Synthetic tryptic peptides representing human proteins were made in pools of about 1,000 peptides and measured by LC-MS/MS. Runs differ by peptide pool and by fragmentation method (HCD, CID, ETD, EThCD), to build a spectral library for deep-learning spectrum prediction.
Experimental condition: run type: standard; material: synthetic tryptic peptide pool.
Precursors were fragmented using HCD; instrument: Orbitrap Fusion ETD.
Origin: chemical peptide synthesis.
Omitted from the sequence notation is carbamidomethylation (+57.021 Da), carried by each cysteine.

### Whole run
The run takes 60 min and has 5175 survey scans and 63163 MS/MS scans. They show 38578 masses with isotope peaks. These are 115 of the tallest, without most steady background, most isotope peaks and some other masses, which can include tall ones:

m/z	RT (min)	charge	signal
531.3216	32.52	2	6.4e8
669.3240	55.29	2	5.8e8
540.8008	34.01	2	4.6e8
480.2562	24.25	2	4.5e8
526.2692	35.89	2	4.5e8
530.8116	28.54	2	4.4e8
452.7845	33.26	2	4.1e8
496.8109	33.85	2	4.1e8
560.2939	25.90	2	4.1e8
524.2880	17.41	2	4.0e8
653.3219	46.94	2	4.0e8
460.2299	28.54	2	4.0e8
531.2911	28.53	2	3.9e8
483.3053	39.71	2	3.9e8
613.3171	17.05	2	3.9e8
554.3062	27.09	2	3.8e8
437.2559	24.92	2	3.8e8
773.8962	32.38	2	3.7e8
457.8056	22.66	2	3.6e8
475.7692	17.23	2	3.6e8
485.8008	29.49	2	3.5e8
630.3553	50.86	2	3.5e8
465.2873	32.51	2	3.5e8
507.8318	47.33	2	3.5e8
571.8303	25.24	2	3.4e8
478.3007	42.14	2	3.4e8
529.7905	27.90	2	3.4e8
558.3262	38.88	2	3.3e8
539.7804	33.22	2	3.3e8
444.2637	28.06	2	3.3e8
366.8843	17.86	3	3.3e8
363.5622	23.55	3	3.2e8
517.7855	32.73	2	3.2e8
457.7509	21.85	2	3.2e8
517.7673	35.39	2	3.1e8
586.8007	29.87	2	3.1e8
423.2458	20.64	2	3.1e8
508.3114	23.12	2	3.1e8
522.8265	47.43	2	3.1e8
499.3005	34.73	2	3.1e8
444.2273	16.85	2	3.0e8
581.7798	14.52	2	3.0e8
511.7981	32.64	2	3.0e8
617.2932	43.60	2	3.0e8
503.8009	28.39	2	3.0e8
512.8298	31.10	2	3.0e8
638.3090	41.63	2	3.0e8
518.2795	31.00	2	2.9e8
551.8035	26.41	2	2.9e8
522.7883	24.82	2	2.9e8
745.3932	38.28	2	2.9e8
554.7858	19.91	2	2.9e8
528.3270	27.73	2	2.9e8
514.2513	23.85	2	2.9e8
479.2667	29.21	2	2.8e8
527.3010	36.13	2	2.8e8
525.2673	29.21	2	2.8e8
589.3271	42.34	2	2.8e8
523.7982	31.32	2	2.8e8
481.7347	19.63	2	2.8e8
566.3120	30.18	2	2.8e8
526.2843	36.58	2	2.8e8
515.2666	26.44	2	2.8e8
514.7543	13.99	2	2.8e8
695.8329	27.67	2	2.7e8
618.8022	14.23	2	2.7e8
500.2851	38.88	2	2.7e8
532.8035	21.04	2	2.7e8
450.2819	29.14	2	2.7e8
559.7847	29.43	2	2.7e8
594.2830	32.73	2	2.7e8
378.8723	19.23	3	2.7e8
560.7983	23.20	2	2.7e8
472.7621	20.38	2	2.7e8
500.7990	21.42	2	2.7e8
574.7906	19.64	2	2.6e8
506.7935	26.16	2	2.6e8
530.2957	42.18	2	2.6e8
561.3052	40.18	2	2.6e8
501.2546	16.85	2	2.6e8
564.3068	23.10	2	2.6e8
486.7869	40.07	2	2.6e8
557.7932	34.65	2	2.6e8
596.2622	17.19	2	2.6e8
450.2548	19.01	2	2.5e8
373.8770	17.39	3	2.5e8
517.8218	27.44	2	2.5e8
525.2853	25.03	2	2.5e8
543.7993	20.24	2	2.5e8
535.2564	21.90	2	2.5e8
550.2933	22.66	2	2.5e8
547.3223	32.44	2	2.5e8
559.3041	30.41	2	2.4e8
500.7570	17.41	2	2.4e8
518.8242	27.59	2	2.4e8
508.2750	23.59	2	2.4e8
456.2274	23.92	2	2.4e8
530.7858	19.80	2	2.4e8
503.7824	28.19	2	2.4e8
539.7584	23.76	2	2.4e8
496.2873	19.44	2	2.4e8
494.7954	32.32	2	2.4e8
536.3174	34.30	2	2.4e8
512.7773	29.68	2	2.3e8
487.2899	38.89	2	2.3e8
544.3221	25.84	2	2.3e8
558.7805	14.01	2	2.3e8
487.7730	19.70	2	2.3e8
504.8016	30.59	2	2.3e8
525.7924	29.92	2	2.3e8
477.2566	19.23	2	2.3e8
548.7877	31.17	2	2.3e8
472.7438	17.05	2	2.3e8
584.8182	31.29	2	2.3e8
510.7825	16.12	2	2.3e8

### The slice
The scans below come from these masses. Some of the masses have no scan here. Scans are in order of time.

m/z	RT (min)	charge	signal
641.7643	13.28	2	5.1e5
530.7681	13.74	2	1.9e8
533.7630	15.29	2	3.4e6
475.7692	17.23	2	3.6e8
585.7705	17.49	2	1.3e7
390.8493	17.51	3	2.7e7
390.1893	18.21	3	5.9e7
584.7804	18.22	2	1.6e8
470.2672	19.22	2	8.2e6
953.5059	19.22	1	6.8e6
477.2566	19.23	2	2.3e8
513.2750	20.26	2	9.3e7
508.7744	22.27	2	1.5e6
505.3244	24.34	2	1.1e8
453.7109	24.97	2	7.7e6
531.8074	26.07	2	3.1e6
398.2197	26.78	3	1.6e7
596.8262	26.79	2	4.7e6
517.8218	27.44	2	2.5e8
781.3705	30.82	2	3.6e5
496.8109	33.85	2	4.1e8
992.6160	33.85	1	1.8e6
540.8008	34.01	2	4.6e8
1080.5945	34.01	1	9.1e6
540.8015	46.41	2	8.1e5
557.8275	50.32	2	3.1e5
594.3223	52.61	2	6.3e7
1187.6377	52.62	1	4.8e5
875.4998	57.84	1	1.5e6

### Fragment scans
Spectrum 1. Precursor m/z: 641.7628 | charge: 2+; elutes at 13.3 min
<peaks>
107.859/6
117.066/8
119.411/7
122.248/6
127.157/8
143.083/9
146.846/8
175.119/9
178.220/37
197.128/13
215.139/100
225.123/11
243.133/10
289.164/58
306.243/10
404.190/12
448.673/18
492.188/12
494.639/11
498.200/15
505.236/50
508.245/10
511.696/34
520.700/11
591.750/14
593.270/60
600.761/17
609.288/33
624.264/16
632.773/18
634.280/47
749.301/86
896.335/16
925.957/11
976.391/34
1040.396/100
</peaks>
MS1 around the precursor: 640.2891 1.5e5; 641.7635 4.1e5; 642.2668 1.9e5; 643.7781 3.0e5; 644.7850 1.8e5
Peaks accounted for: 175.119 y1 | 289.164 y2 | 404.190 y3 | 505.236 y4 | 634.280 y5 | 749.301 y6 | 896.335 y7 | 448.673 y7 2+ | 492.188 y8 2+ | 1040.396 y9 | 520.700 y9 2+ | 243.133 b2 | 976.391 y9-CH4SO | 511.696 y9-H2O 2+ | 225.123 b2-H2O | 215.139 a2
Suggested sequence: EIGSM(ox)DETDNR
Certainty: strong, 95%
Not ruled out: none

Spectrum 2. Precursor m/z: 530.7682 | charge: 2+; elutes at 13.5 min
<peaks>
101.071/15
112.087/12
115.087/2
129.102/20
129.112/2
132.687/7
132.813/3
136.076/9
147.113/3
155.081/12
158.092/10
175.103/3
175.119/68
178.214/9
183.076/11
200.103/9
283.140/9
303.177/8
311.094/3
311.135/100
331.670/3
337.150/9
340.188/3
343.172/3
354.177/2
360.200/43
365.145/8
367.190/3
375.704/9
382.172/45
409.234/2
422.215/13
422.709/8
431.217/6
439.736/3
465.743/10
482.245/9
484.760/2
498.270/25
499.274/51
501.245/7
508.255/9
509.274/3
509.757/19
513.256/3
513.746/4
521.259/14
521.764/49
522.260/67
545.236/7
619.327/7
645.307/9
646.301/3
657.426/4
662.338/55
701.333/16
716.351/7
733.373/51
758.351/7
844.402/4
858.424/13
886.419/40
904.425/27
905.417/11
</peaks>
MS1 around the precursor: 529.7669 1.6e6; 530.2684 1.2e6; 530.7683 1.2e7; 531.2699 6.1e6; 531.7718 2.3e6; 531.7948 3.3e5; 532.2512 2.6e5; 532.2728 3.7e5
Peaks accounted for: 175.119 y1 | 303.177 y2 | 360.200 y3 | 340.188 y5 2+ | 375.704 y6 2+ | 439.736 y7 2+ | 183.076 b2 | 311.135 b3 | 382.172 b4 | 545.236 b5 | 701.333 b6 | 758.351 b7 | 886.419 b8 | 158.092 y1-NH3 | 343.172 y3-NH3 | 499.274 y4-NH3 | 662.338 y5-NH3 | 331.670 y5-NH3 2+ | 733.373 y6-NH3 | 367.190 y6-NH3 2+ | 431.217 y7-NH3 2+ | 365.145 b4-NH3 | 155.081 a2 | 283.140 a3 | 354.177 a4 | 858.424 a8 | 521.764 prec-H2O 2+ | 522.260 prec-NH3 2+ | 200.103 internal AQ | 101.071 imm. Q | 112.087 imm. R-NH3 | 129.112 imm. R | 136.076 imm. Y
Suggested sequence: (pyro)-QAQAYRGQR
Certainty: very strong, 99%
Not ruled out: none

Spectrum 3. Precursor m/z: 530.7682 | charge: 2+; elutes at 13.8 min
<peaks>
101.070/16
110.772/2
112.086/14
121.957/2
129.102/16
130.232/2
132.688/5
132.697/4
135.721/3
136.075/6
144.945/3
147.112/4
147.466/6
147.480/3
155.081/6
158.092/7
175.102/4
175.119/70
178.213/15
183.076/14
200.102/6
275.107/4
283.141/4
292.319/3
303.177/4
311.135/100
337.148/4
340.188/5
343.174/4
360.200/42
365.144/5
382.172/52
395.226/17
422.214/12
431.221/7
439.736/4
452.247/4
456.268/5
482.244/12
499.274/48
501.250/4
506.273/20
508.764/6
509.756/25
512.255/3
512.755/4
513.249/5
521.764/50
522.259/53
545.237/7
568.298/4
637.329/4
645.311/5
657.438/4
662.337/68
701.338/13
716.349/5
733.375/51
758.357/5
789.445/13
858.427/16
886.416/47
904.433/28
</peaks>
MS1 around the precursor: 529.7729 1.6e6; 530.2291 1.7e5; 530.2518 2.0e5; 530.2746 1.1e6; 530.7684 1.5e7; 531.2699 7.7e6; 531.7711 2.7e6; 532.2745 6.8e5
Same precursor as scan 2 and at about the same time. Shared peaks include that scan's b6, b7, b8, y1, y2, y3, y5 2+ and y7 2+.
Peaks accounted for: 175.119 y1 | 303.177 y2 | 360.200 y3 | 340.188 y5 2+ | 439.736 y7 2+ | 183.076 b2 | 311.135 b3 | 382.172 b4 | 545.237 b5 | 701.338 b6 | 758.357 b7 | 886.416 b8 | 158.092 y1-NH3 | 343.174 y3-NH3 | 499.274 y4-NH3 | 662.337 y5-NH3 | 733.375 y6-NH3 | 431.221 y7-NH3 2+ | 365.144 b4-NH3 | 155.081 a2 | 283.141 a3 | 858.427 a8 | 521.764 prec-H2O 2+ | 522.259 prec-NH3 2+ | 200.102 internal AQ | 101.070 imm. Q | 112.086 imm. R-NH3 | 136.075 imm. Y
Suggested sequence: (pyro)-QAQAYRGQR
Certainty: very strong, 99%
Not ruled out: none

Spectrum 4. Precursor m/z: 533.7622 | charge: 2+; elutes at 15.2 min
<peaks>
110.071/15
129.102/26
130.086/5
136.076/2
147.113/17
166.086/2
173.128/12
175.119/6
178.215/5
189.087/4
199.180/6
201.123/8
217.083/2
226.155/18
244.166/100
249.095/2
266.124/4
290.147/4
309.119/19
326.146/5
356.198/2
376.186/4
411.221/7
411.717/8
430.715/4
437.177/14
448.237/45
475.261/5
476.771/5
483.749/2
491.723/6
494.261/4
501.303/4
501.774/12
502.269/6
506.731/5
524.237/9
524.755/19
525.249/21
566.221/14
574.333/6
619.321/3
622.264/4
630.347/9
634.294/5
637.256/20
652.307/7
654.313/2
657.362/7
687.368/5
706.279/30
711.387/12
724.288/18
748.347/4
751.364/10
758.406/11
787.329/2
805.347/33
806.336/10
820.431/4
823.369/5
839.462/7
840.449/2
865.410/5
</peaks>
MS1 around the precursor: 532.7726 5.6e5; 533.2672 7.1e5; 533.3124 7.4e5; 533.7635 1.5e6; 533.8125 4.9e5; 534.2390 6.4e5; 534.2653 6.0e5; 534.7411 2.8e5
Peaks accounted for: 175.119 y1 | 290.147 y2 | 823.369 y7 | 619.321 y5-H2O | 806.336 y7-NH3 | 524.755 prec-H2O 2+ | 525.249 prec-NH3 2+
Suggested sequence: ATAADSLFDR
Certainty: moderate, 70%
Not ruled out: MLAQESYPK, very weak, 15%; anything else, very weak, 15%
The fragments do not clearly separate these candidates.

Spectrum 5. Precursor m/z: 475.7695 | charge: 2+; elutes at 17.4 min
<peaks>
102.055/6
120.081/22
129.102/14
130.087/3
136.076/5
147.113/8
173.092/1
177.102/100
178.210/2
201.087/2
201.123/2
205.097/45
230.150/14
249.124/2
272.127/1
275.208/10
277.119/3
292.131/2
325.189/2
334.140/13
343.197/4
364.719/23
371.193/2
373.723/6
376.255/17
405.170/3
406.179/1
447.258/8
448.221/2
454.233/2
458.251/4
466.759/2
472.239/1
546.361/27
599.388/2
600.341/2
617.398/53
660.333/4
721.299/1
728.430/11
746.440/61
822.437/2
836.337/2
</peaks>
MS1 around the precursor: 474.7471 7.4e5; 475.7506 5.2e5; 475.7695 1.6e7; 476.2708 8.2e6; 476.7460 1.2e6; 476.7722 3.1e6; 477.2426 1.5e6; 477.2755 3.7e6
Peaks accounted for: 147.113 y1 | 275.208 y2 | 376.255 y3 | 546.361 y5 | 617.398 y6 | 746.440 y7 | 373.723 y7 2+ | 447.258 y8 2+ | 205.097 b2 | 334.140 b3 | 129.102 y1-H2O | 130.087 y1-NH3 | 599.388 y6-H2O | 728.430 y7-H2O | 364.719 y7-H2O 2+ | 177.102 a2 | 466.759 prec-H2O 2+ | 173.092 internal EA-CO | 201.087 internal EA | 201.123 internal VT | 230.150 internal TK | 249.124 internal FE-CO | 272.127 internal EAA | 277.119 internal FE | 343.197 internal AAVT | 371.193 internal EAAV | 102.055 imm. E | 120.081 imm. F
Suggested sequence: GFEAAVTKK
Certainty: very strong, 99%
Not ruled out: none

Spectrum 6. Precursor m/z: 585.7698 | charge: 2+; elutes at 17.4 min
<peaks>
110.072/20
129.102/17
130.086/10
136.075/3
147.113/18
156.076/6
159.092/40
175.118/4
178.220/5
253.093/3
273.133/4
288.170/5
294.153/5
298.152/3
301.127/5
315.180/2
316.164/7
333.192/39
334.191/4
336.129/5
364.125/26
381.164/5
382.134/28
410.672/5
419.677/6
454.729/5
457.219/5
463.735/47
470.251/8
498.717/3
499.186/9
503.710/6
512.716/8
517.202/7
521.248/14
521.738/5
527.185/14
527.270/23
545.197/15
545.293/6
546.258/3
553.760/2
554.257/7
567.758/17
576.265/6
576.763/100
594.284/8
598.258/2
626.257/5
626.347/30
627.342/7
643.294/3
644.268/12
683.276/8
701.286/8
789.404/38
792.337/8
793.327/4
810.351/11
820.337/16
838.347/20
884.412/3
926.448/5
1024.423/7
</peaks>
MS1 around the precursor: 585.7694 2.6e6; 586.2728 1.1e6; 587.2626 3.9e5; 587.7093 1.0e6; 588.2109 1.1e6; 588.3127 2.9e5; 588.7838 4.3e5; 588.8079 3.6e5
Peaks accounted for: 147.113 y1 | 333.192 y2 | 470.251 y3 | 527.270 y4 | 626.347 y5 | 789.404 y6 | 463.735 y7 2+ | 521.248 y8 2+ | 382.134 b3 | 545.197 b4 | 644.268 b5 | 701.286 b6 | 838.347 b7 | 419.677 b7 2+ | 1024.423 b8 | 512.716 b8 2+ | 129.102 y1-H2O | 130.086 y1-NH3 | 315.180 y2-H2O | 316.164 y2-NH3 | 364.125 b3-H2O | 527.185 b4-H2O | 626.257 b5-H2O | 683.276 b6-H2O | 820.337 b7-H2O | 410.672 b7-H2O 2+ | 503.710 b8-H2O 2+ | 517.202 a4 | 810.351 a7 | 576.763 prec-H2O 2+ | 253.093 internal DH | 273.133 internal HY-CO | 294.153 internal VGH | 301.127 internal HY | 381.164 internal GHW | 457.219 internal HYVG | 110.072 imm. H | 136.075 imm. Y | 159.092 imm. W | 334.191 y2 iso1 | 627.342 y5 iso1
Suggested sequence: EDHYVGHWK
Certainty: very strong, 99%
Not ruled out: none

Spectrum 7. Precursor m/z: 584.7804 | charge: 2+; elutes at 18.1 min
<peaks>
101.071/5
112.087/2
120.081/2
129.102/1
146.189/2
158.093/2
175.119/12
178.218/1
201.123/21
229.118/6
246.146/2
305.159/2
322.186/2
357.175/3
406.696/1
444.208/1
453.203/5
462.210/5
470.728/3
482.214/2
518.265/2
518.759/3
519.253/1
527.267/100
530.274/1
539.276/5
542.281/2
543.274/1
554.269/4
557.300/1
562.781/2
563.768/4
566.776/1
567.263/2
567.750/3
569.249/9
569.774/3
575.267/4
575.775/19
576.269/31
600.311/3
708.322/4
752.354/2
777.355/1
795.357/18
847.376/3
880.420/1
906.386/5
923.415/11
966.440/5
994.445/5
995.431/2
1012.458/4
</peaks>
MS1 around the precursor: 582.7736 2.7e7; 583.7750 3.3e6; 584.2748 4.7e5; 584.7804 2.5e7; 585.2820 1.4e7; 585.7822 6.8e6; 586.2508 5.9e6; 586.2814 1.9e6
Peaks accounted for: 175.119 y1 | 322.186 y2 | 482.214 y3 | 569.249 y4 | 406.696 y6 2+ | 470.728 y7 2+ | 527.267 y8 2+ | 229.118 b2 | 357.175 b3 | 444.208 b4 | 600.311 b5 | 847.376 b7 | 994.445 b8 | 158.093 y1-NH3 | 305.159 y2-NH3 | 708.322 y5-NH3 | 795.357 y6-NH3 | 923.415 y7-NH3 | 462.210 y7-NH3 2+ | 518.265 y8-H2O 2+ | 518.759 y8-NH3 2+ | 201.123 a2 | 966.440 a8 | 575.775 prec-H2O 2+ | 576.269 prec-NH3 2+ | 101.071 imm. Q | 112.087 imm. R-NH3 | 120.081 imm. F | 519.253 y8-NH3 2+ iso1
Suggested sequence: DLQSRSCFR
Certainty: very strong, 99%
Not ruled out: none

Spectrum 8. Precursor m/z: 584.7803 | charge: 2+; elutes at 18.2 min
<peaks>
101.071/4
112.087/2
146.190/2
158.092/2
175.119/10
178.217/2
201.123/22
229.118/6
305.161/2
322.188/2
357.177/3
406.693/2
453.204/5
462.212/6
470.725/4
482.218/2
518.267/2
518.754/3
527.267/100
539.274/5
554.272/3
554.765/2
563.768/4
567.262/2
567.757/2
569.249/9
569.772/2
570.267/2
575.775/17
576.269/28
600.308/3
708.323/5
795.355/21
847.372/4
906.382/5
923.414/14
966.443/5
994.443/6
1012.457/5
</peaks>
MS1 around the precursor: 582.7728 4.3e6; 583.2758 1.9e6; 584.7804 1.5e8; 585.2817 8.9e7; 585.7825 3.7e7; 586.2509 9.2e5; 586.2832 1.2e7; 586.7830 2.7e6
The same precursor as scan 7 and at about the same time. Recurring here: scan 7's b8, y1, y2, y3, y4, y6 2+, y7 2+ and y8 2+.
Peaks accounted for: 175.119 y1 | 322.188 y2 | 482.218 y3 | 569.249 y4 | 406.693 y6 2+ | 470.725 y7 2+ | 527.267 y8 2+ | 229.118 b2 | 357.177 b3 | 600.308 b5 | 847.372 b7 | 994.443 b8 | 158.092 y1-NH3 | 305.161 y2-NH3 | 708.323 y5-NH3 | 795.355 y6-NH3 | 923.414 y7-NH3 | 462.212 y7-NH3 2+ | 518.754 y8-NH3 2+ | 201.123 a2 | 966.443 a8 | 575.775 prec-H2O 2+ | 576.269 prec-NH3 2+ | 101.071 imm. Q | 112.087 imm. R-NH3
Suggested sequence: DLQSRSCFR
Certainty: very strong, 99%
Not ruled out: none

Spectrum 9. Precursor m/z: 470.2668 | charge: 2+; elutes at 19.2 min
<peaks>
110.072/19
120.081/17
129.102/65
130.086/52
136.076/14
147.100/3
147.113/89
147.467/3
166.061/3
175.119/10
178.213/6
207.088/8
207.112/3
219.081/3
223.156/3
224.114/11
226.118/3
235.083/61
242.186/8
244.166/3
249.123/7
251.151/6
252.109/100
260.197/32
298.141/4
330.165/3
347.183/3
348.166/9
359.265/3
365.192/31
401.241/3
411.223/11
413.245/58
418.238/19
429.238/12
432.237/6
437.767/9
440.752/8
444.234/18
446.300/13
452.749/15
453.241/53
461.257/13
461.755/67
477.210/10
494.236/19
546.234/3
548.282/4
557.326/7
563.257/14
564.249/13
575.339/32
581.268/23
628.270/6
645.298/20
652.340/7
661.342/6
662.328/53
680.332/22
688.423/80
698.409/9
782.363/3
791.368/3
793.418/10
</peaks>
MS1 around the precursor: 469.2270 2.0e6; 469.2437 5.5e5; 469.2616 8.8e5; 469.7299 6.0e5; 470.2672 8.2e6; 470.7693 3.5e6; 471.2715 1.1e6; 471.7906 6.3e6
Peaks accounted for: 147.113 y1 | 260.197 y2 | 359.265 y3 | 446.300 y4 | 575.339 y5 | 688.423 y6 | 413.245 y7 2+ | 252.109 b2 | 365.192 b3 | 494.236 b4 | 581.268 b5 | 680.332 b6 | 793.418 b7 | 129.102 y1-H2O | 130.086 y1-NH3 | 242.186 y2-H2O | 557.326 y5-H2O | 235.083 b2-NH3 | 347.183 b3-H2O | 348.166 b3-NH3 | 477.210 b4-NH3 | 563.257 b5-H2O | 662.328 b6-H2O | 224.114 a2 | 652.340 a6 | 461.257 prec-H2O 2+ | 461.755 prec-NH3 2+ | 223.156 internal HI-CO | 251.151 internal HI | 330.165 internal IES | 429.238 internal IESV | 110.072 imm. H
Suggested sequence: NHIESVIK
Certainty: very strong, 99%
Not ruled out: none

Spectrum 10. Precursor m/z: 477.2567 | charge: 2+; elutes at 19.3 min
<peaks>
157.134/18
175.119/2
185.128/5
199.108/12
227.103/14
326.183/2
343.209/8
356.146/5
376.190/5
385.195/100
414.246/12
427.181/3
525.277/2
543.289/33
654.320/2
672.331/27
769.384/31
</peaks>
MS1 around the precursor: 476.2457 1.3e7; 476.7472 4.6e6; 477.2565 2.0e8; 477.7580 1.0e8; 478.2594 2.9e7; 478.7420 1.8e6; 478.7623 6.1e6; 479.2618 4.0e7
Peaks accounted for: 175.119 y1 | 343.209 y3 | 414.246 y4 | 543.289 y5 | 672.331 y6 | 769.384 y7 | 385.195 y7 2+ | 185.128 b2 | 326.183 y3-NH3 | 525.277 y5-H2O | 654.320 y6-H2O | 376.190 y7-H2O 2+ | 157.134 a2 | 199.108 internal PE-CO | 227.103 internal PE | 356.146 internal PEE | 427.181 internal PEEA
Suggested sequence: ALPEEAPAR
Certainty: very strong, 99%
Not ruled out: none

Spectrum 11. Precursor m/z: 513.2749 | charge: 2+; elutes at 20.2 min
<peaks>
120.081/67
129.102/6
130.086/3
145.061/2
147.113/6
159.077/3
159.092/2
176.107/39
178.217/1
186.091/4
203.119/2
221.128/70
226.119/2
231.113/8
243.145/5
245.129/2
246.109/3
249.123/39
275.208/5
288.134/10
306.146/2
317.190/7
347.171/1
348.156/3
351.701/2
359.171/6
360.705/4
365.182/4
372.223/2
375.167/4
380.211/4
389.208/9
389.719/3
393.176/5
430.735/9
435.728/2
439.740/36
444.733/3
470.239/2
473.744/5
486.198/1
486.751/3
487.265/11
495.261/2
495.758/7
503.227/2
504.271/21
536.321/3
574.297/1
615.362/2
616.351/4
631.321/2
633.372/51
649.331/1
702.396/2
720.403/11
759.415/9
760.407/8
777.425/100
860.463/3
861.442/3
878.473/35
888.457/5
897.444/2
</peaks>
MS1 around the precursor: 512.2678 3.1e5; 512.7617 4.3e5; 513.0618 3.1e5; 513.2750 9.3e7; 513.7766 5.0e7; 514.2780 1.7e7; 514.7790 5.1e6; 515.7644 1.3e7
Peaks accounted for: 147.113 y1 | 275.208 y2 | 536.321 y4 | 633.372 y5 | 317.190 y5 2+ | 720.403 y6 | 360.705 y6 2+ | 777.425 y7 | 878.473 y8 | 439.740 y8 2+ | 249.123 b2 | 306.146 b3 | 393.176 b4 | 129.102 y1-H2O | 130.086 y1-NH3 | 372.223 y3-NH3 | 616.351 y5-NH3 | 702.396 y6-H2O | 351.701 y6-H2O 2+ | 759.415 y7-H2O | 380.211 y7-H2O 2+ | 860.463 y8-H2O | 430.735 y8-H2O 2+ | 231.113 b2-H2O | 288.134 b3-H2O | 375.167 b4-H2O | 221.128 a2 | 365.182 a4 | 504.271 prec-H2O 2+ | 145.061 internal GS | 159.077 internal TG | 243.145 internal NK | 245.129 internal PF | 246.109 internal TGS | 359.171 internal PFN | 487.265 internal PFNK | 120.081 imm. F | 760.407 y7-H2O iso1
Suggested sequence: FTGSPFNKK
Certainty: very strong, 99%
Not ruled out: none

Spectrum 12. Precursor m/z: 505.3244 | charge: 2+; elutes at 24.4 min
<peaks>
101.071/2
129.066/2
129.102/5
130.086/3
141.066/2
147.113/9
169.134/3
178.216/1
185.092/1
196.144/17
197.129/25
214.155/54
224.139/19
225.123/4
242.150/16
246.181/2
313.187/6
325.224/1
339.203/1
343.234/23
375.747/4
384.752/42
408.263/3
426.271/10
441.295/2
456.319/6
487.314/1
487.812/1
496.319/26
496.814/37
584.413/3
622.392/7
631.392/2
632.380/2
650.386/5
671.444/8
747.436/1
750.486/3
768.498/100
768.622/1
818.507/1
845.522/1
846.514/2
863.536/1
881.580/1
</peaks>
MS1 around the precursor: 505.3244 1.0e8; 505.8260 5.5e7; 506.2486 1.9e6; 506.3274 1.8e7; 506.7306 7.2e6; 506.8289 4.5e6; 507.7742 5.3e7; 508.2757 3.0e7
Peaks accounted for: 147.113 y1 | 246.181 y2 | 343.234 y3 | 456.319 y4 | 584.413 y5 | 671.444 y6 | 768.498 y7 | 384.752 y7 2+ | 881.580 y8 | 441.295 y8 2+ | 242.150 b2 | 339.203 b3 | 863.536 b8 | 129.102 y1-H2O | 130.086 y1-NH3 | 325.224 y3-H2O | 750.486 y7-H2O | 375.747 y7-H2O 2+ | 224.139 b2-H2O | 225.123 b2-NH3 | 650.386 b6-NH3 | 747.436 b7-NH3 | 845.522 b8-H2O | 846.514 b8-NH3 | 101.071 a1 | 214.155 a2 | 496.319 prec-H2O 2+ | 496.814 prec-NH3 2+ | 169.134 internal PV-CO | 185.092 internal PS | 197.129 internal PV | 313.187 internal PSK | 426.271 internal LPSK | 622.392 internal PSKLPV
Suggested sequence: QLPSKLPVK
Certainty: very strong, 99%
Not ruled out: none

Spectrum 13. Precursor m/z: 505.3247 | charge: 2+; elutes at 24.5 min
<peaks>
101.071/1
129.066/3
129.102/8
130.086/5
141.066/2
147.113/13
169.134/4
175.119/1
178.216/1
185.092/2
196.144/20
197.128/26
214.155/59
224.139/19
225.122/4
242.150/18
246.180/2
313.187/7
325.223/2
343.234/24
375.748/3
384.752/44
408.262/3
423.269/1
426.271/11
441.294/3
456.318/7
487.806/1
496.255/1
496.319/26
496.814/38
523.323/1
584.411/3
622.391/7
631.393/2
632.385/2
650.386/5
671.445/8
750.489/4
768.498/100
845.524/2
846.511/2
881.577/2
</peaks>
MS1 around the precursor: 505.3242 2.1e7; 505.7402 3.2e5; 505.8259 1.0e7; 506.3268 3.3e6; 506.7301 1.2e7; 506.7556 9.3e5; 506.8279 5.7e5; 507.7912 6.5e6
Same precursor as scan 12 and at about the same time. Recurring here: scan 12's y3, y4, y5, y6, y7, y7 2+, y8 and y8 2+.
Peaks accounted for: 147.113 y1 | 246.180 y2 | 343.234 y3 | 456.318 y4 | 584.411 y5 | 671.445 y6 | 768.498 y7 | 384.752 y7 2+ | 881.577 y8 | 441.294 y8 2+ | 242.150 b2 | 129.102 y1-H2O | 130.086 y1-NH3 | 325.223 y3-H2O | 750.489 y7-H2O | 375.748 y7-H2O 2+ | 224.139 b2-H2O | 225.122 b2-NH3 | 650.386 b6-NH3 | 845.524 b8-H2O | 846.511 b8-NH3 | 423.269 b8-H2O 2+ | 101.071 a1 | 214.155 a2 | 496.319 prec-H2O 2+ | 496.814 prec-NH3 2+ | 169.134 internal PV-CO | 185.092 internal PS | 197.128 internal PV | 313.187 internal PSK | 426.271 internal LPSK | 523.323 internal PSKLP | 622.391 internal PSKLPV
Suggested sequence: QLPSKLPVK
Certainty: very strong, 99%
Not ruled out: none

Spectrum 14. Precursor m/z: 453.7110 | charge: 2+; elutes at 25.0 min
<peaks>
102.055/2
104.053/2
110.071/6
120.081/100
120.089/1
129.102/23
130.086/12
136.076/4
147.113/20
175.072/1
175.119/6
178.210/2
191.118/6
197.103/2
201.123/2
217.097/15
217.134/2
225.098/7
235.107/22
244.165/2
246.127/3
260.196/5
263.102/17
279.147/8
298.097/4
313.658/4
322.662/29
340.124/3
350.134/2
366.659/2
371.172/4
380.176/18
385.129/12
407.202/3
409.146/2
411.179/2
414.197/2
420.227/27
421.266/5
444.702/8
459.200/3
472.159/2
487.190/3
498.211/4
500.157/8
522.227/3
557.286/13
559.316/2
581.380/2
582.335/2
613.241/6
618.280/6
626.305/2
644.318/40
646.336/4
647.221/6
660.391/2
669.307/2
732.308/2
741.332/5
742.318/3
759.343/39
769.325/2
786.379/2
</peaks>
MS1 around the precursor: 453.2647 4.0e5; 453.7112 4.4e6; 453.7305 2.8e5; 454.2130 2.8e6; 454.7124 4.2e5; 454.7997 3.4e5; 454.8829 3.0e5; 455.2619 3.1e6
Peaks accounted for: 147.113 y1 | 260.196 y2 | 420.227 y3 | 557.286 y4 | 279.147 y4 2+ | 644.318 y5 | 322.662 y5 2+ | 759.343 y6 | 380.176 y6 2+ | 263.102 b2 | 350.134 b3 | 487.190 b4 | 647.221 b5 | 129.102 y1-H2O | 130.086 y1-NH3 | 626.305 y5-H2O | 313.658 y5-H2O 2+ | 741.332 y6-H2O | 371.172 y6-H2O 2+ | 235.107 a2 | 459.200 a4 | 444.702 prec-H2O 2+ | 197.103 internal SH-CO | 225.098 internal SH | 298.097 internal HC | 340.124 internal DSH | 385.129 internal SHC | 411.179 internal HCL | 498.211 internal SHCL | 500.157 internal DSHC | 110.071 imm. H | 120.081 imm. F
Suggested sequence: FDSHCLK
Certainty: very strong, 99%
Not ruled out: none

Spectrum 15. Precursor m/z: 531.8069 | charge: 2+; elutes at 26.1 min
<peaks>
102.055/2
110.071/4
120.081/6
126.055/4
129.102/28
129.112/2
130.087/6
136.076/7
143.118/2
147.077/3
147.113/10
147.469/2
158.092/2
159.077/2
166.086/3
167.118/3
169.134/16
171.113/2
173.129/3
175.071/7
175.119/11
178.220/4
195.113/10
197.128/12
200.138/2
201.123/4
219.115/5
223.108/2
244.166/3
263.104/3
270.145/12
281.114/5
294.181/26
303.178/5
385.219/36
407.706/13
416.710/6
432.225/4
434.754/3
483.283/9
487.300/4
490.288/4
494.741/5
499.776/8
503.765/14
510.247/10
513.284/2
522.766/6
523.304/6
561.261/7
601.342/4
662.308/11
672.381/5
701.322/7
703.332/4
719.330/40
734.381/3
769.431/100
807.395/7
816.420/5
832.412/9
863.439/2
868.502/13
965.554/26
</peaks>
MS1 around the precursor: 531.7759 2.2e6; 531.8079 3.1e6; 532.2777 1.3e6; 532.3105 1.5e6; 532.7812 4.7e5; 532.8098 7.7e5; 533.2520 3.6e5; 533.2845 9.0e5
Peaks accounted for: 175.119 y1 | 303.178 y3 | 487.300 y5 | 601.342 y6 | 672.381 y7 | 769.431 y8 | 385.219 y8 2+ | 868.502 y9 | 434.754 y9 2+ | 965.554 y10 | 483.283 y10 2+ | 195.113 b2 | 294.181 b3 | 158.092 y1-NH3 | 167.118 a2 | 143.118 internal LG-CO | 169.134 internal PV-CO | 171.113 internal LG | 197.128 internal PV | 129.112 imm. R
Suggested sequence: PPVPANALGAR
Certainty: very strong, 99%
Not ruled out: none

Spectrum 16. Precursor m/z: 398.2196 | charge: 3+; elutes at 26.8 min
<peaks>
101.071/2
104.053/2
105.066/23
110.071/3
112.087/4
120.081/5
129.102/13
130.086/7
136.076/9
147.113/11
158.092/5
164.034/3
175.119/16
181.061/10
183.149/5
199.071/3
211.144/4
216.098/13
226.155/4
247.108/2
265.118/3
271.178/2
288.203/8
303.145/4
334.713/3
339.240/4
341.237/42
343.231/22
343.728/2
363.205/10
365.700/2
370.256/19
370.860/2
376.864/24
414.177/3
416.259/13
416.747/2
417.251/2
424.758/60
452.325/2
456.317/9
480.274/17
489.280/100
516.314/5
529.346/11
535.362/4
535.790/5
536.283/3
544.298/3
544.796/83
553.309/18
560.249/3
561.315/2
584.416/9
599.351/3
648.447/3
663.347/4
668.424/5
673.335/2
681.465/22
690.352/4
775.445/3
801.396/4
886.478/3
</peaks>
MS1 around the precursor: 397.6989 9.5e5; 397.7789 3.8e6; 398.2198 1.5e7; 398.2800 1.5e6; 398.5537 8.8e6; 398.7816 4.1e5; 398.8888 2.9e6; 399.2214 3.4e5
Peaks accounted for: 175.119 y1 | 288.203 y2 | 416.259 y3 | 529.346 y4 | 424.758 y6 2+ | 489.280 y7 2+ | 553.309 y8 2+ | 216.098 b2 | 158.092 y1-NH3 | 271.178 y2-NH3 | 668.424 y5-NH3 | 334.713 y5-NH3 2+ | 480.274 y7-H2O 2+ | 544.298 y8-H2O 2+ | 544.796 y8-NH3 2+ | 199.071 b2-NH3 | 561.315 internal YRIQ | 101.071 imm. Q | 112.087 imm. R-NH3 | 136.076 imm. Y
Suggested sequence: SQEYRIQLR
Certainty: very strong, 99%
Not ruled out: none

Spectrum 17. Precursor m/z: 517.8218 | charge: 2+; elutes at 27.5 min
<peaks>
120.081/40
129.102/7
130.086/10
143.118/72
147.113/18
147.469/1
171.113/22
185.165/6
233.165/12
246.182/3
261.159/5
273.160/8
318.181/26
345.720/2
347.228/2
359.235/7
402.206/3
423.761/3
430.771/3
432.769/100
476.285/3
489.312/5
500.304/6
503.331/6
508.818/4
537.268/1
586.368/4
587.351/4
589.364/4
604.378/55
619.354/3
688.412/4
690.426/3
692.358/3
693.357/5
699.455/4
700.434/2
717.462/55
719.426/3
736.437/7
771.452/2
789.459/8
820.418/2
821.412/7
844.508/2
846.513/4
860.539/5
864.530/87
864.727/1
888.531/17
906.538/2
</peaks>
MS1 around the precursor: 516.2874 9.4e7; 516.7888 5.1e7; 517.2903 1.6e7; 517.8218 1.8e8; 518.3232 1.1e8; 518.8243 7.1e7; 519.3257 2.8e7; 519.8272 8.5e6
Peaks accounted for: 147.113 y1 | 246.182 y2 | 347.228 y3 | 503.331 y4 | 604.378 y5 | 717.462 y6 | 359.235 y6 2+ | 864.530 y7 | 432.769 y7 2+ | 489.312 y8 2+ | 171.113 b2 | 318.181 b3 | 688.412 b6 | 789.459 b7 | 888.531 b8 | 129.102 y1-H2O | 130.086 y1-NH3 | 586.368 y5-H2O | 587.351 y5-NH3 | 699.455 y6-H2O | 700.434 y6-NH3 | 846.513 y7-H2O | 423.761 y7-H2O 2+ | 771.452 b7-H2O | 143.118 a2 | 860.539 a8 | 508.818 prec-H2O 2+ | 233.165 internal IF-CO | 261.159 internal IF | 120.081 imm. F
Suggested sequence: GIFITRTVK
Certainty: very strong, 99%
Not ruled out: none

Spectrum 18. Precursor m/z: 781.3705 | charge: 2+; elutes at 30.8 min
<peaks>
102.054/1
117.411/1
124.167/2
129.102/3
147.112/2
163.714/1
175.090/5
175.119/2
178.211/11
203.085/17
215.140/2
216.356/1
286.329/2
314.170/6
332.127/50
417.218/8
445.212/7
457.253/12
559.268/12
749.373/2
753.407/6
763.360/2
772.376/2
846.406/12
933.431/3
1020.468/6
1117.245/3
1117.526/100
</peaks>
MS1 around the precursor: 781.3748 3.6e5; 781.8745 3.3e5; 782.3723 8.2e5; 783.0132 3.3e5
Peaks accounted for: 175.119 y1 | 457.253 y4 | 846.406 y7 | 933.431 y8 | 1020.468 y9 | 1117.526 y10 | 559.268 y10 2+ | 203.085 b2 | 332.127 b3 | 445.212 b4 | 175.090 a2 | 417.218 a4 | 772.376 prec-H2O 2+ | 314.170 internal AEI | 102.054 imm. E
Suggested sequence: MAEIPSSPYEPGQR
Certainty: very strong, 99%
Not ruled out: none

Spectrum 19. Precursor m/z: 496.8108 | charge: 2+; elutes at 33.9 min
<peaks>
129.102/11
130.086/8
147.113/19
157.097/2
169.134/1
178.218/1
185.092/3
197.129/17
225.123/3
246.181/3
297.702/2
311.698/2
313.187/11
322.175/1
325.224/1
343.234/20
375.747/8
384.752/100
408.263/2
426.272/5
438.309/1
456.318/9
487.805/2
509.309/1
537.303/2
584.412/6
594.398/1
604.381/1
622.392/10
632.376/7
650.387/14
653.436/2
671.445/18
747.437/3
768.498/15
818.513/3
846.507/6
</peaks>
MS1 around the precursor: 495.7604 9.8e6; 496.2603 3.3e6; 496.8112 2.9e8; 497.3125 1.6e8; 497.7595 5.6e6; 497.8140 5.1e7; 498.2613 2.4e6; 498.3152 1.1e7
Relative to scan 12, this peptide measures about 17.03 Da lighter. Shared peaks include that scan's y1, y2, y3, y4, y5, y6, y7 and y7 2+. Shifted by that mass: that scan's b2 to 225.123, b3 to 322.175, b8 to 846.507.
Peaks accounted for: 147.113 y1 | 246.181 y2 | 343.234 y3 | 456.318 y4 | 584.412 y5 | 671.445 y6 | 768.498 y7 | 384.752 y7 2+ | 225.123 b2 | 322.175 b3 | 537.303 b5 | 650.387 b6 | 747.437 b7 | 846.507 b8 | 129.102 y1-H2O | 130.086 y1-NH3 | 325.224 y3-H2O | 438.309 y4-H2O | 653.436 y6-H2O | 375.747 y7-H2O 2+ | 632.376 b6-H2O | 197.129 a2 | 509.309 a5 | 622.392 a6 | 818.513 a8 | 487.805 prec-H2O 2+ | 157.097 internal PS-CO | 185.092 internal PS | 313.187 internal PSK | 426.272 internal LPSK
Suggested sequence: (pyro)-QLPSKLPVK
Certainty: very strong, 99%
Not ruled out: none

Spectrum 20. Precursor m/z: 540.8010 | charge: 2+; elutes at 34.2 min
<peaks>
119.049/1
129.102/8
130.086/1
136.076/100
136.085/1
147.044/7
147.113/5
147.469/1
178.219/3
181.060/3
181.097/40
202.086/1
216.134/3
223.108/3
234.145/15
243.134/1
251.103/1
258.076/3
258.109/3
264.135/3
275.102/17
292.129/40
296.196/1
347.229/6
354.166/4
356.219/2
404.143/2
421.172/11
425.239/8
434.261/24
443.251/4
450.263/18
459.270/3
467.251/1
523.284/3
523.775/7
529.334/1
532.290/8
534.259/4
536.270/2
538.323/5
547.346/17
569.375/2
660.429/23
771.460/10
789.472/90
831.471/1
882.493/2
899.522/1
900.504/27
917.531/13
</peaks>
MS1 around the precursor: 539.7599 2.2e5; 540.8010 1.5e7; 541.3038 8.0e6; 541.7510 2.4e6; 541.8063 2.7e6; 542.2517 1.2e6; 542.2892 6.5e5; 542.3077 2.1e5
Peaks accounted for: 147.113 y1 | 234.145 y2 | 347.229 y3 | 434.261 y4 | 547.346 y5 | 660.429 y6 | 789.472 y7 | 917.531 y8 | 459.270 y8 2+ | 292.129 b2 | 421.172 b3 | 534.259 b4 | 129.102 y1-H2O | 130.086 y1-NH3 | 216.134 y2-H2O | 529.334 y5-H2O | 771.460 y7-H2O | 899.522 y8-H2O | 900.504 y8-NH3 | 450.263 y8-H2O 2+ | 275.102 b2-NH3 | 404.143 b3-NH3 | 264.135 a2 | 532.290 prec-NH3 2+ | 243.134 internal EL | 258.109 internal QE | 356.219 internal ELL | 443.251 internal ELLS | 136.076 imm. Y
Suggested sequence: YQELLSISK
Certainty: very strong, 99%
Not ruled out: none

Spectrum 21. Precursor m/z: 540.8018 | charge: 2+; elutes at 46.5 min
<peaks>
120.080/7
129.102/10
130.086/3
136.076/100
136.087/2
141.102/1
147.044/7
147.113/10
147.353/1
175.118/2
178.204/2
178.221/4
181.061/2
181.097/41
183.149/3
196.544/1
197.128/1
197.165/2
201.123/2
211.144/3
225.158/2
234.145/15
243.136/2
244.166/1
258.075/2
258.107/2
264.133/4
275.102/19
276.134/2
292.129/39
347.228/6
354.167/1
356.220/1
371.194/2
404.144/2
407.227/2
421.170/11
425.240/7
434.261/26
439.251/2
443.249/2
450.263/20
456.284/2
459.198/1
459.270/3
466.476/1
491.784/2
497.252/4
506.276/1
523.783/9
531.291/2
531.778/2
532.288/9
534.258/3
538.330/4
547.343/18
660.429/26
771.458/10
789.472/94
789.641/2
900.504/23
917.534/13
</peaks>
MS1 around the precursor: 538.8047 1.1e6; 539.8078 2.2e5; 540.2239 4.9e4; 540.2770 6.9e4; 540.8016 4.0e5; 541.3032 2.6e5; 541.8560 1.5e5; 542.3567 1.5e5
The same precursor as scan 20, but 12 min later. The peaks in common include that scan's y2, y3, y4, y5, y6, y7, y8 and y8 2+.
Peaks accounted for: 147.113 y1 | 234.145 y2 | 347.228 y3 | 434.261 y4 | 547.343 y5 | 660.429 y6 | 789.472 y7 | 917.534 y8 | 459.270 y8 2+ | 292.129 b2 | 421.170 b3 | 534.258 b4 | 129.102 y1-H2O | 130.086 y1-NH3 | 771.458 y7-H2O | 900.504 y8-NH3 | 450.263 y8-H2O 2+ | 275.102 b2-NH3 | 404.144 b3-NH3 | 264.133 a2 | 532.288 prec-NH3 2+ | 201.123 internal LS | 243.136 internal EL | 258.107 internal QE | 356.220 internal ELL | 371.194 internal QEL | 443.249 internal ELLS | 136.076 imm. Y
Suggested sequence: YQELLSISK
Certainty: very strong, 99%
Not ruled out: none

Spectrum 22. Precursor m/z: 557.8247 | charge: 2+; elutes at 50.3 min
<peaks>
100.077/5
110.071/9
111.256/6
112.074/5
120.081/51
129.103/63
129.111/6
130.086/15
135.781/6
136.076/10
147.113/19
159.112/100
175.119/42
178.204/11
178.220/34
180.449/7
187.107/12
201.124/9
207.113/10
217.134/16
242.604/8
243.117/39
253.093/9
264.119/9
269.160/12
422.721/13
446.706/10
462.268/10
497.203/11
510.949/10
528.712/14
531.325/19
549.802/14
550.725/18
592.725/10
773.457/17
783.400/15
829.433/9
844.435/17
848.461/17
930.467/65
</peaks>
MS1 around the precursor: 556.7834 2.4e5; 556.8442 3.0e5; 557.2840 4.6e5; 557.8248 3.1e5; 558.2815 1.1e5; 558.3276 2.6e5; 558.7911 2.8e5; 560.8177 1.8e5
Peaks accounted for: none
Suggested sequence: unknown

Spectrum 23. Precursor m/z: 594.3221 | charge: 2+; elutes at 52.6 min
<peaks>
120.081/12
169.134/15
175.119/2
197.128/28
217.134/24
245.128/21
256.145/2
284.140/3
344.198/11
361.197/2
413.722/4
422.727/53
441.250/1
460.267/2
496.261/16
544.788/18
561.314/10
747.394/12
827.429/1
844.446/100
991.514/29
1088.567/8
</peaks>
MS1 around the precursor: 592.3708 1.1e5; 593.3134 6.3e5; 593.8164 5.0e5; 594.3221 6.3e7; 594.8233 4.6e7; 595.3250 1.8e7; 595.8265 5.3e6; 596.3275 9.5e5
Peaks accounted for: 175.119 y1 | 361.197 y2 | 460.267 y3 | 561.314 y4 | 747.394 y5 | 844.446 y6 | 422.727 y6 2+ | 991.514 y7 | 496.261 y7 2+ | 1088.567 y8 | 544.788 y8 2+ | 197.128 b2 | 344.198 b3 | 441.250 b4 | 413.722 y6-H2O 2+ | 169.134 a2 | 217.134 internal PF-CO | 245.128 internal PF | 256.145 internal PW-CO | 284.140 internal PW | 120.081 imm. F
Suggested sequence: VPFPWTVWR
Certainty: very strong, 99%
Not ruled out: none

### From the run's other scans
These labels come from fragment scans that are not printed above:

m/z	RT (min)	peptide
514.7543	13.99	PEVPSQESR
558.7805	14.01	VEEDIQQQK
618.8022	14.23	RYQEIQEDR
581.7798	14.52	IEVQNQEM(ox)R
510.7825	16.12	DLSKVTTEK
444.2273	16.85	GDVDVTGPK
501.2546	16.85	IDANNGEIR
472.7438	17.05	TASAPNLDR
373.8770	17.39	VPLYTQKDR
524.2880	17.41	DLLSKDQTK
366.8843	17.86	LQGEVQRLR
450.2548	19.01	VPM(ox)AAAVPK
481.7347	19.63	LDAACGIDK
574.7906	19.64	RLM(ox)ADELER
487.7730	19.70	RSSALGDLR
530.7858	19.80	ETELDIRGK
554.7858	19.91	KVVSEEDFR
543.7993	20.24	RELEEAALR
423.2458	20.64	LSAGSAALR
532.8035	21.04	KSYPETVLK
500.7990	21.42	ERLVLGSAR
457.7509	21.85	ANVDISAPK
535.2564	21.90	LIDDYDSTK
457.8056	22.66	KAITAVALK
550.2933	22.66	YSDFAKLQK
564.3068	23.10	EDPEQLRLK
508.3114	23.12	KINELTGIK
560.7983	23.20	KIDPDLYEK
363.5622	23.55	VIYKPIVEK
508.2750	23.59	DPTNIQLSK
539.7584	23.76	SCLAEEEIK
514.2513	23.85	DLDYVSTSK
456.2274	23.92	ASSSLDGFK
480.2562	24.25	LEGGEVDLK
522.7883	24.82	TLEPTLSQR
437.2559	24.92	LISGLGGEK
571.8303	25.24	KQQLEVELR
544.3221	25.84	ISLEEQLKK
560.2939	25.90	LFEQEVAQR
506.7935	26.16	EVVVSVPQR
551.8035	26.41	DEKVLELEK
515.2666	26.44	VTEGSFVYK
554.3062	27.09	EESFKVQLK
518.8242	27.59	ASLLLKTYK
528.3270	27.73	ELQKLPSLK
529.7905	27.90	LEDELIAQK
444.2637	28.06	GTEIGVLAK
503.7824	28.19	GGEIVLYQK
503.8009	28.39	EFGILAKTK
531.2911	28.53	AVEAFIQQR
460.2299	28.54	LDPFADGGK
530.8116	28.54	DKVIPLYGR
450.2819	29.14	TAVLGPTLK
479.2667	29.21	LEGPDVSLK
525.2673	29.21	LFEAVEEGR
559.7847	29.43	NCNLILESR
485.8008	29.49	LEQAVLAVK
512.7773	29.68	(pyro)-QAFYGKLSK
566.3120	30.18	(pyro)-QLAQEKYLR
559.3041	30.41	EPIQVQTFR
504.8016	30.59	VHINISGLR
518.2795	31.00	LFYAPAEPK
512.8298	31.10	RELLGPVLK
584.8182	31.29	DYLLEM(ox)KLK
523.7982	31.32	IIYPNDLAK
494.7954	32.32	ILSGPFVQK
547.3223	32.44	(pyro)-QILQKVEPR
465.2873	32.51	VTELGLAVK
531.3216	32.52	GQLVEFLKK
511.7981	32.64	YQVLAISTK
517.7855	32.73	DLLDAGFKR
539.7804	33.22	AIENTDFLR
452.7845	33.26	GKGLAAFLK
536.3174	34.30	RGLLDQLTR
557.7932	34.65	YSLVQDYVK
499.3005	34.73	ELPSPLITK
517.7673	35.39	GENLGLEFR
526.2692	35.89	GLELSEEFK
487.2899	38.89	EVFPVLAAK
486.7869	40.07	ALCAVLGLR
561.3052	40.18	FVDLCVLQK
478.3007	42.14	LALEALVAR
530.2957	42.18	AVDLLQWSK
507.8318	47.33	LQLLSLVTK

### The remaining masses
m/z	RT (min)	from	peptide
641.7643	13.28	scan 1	EIGSM(ox)DETDNR
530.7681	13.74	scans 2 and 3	(pyro)-QAQAYRGQR
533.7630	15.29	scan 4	ATAADSLFDR (uncertain)
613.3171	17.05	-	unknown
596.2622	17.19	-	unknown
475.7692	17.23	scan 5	GFEAAVTKK
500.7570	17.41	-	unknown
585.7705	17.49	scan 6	EDHYVGHWK
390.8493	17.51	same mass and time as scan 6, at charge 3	EDHYVGHWK
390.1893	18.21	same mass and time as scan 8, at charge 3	DLQSRSCFR
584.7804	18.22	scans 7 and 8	DLQSRSCFR
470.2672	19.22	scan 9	NHIESVIK
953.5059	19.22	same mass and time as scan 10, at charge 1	ALPEEAPAR
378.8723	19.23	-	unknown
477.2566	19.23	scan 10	ALPEEAPAR
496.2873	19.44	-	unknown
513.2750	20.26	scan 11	FTGSPFNKK
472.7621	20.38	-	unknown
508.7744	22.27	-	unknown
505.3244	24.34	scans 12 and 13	QLPSKLPVK
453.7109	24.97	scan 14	FDSHCLK
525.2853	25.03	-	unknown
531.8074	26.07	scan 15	PPVPANALGAR
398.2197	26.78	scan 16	SQEYRIQLR
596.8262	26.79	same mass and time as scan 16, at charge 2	SQEYRIQLR
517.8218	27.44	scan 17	GIFITRTVK
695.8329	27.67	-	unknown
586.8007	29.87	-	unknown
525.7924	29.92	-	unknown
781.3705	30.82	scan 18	MAEIPSSPYEPGQR
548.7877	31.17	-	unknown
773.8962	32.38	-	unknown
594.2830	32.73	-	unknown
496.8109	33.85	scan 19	(pyro)-QLPSKLPVK
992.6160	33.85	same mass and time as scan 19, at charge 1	(pyro)-QLPSKLPVK
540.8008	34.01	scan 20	YQELLSISK
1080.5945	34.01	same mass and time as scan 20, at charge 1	YQELLSISK
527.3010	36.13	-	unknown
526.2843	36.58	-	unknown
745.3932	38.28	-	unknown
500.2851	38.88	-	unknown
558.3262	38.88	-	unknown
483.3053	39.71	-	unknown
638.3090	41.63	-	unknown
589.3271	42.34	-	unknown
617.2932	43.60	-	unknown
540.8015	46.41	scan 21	YQELLSISK
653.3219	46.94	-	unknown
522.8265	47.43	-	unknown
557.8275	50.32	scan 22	unknown
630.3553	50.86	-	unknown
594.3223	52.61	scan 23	VPFPWTVWR
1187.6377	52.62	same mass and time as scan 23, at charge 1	VPFPWTVWR
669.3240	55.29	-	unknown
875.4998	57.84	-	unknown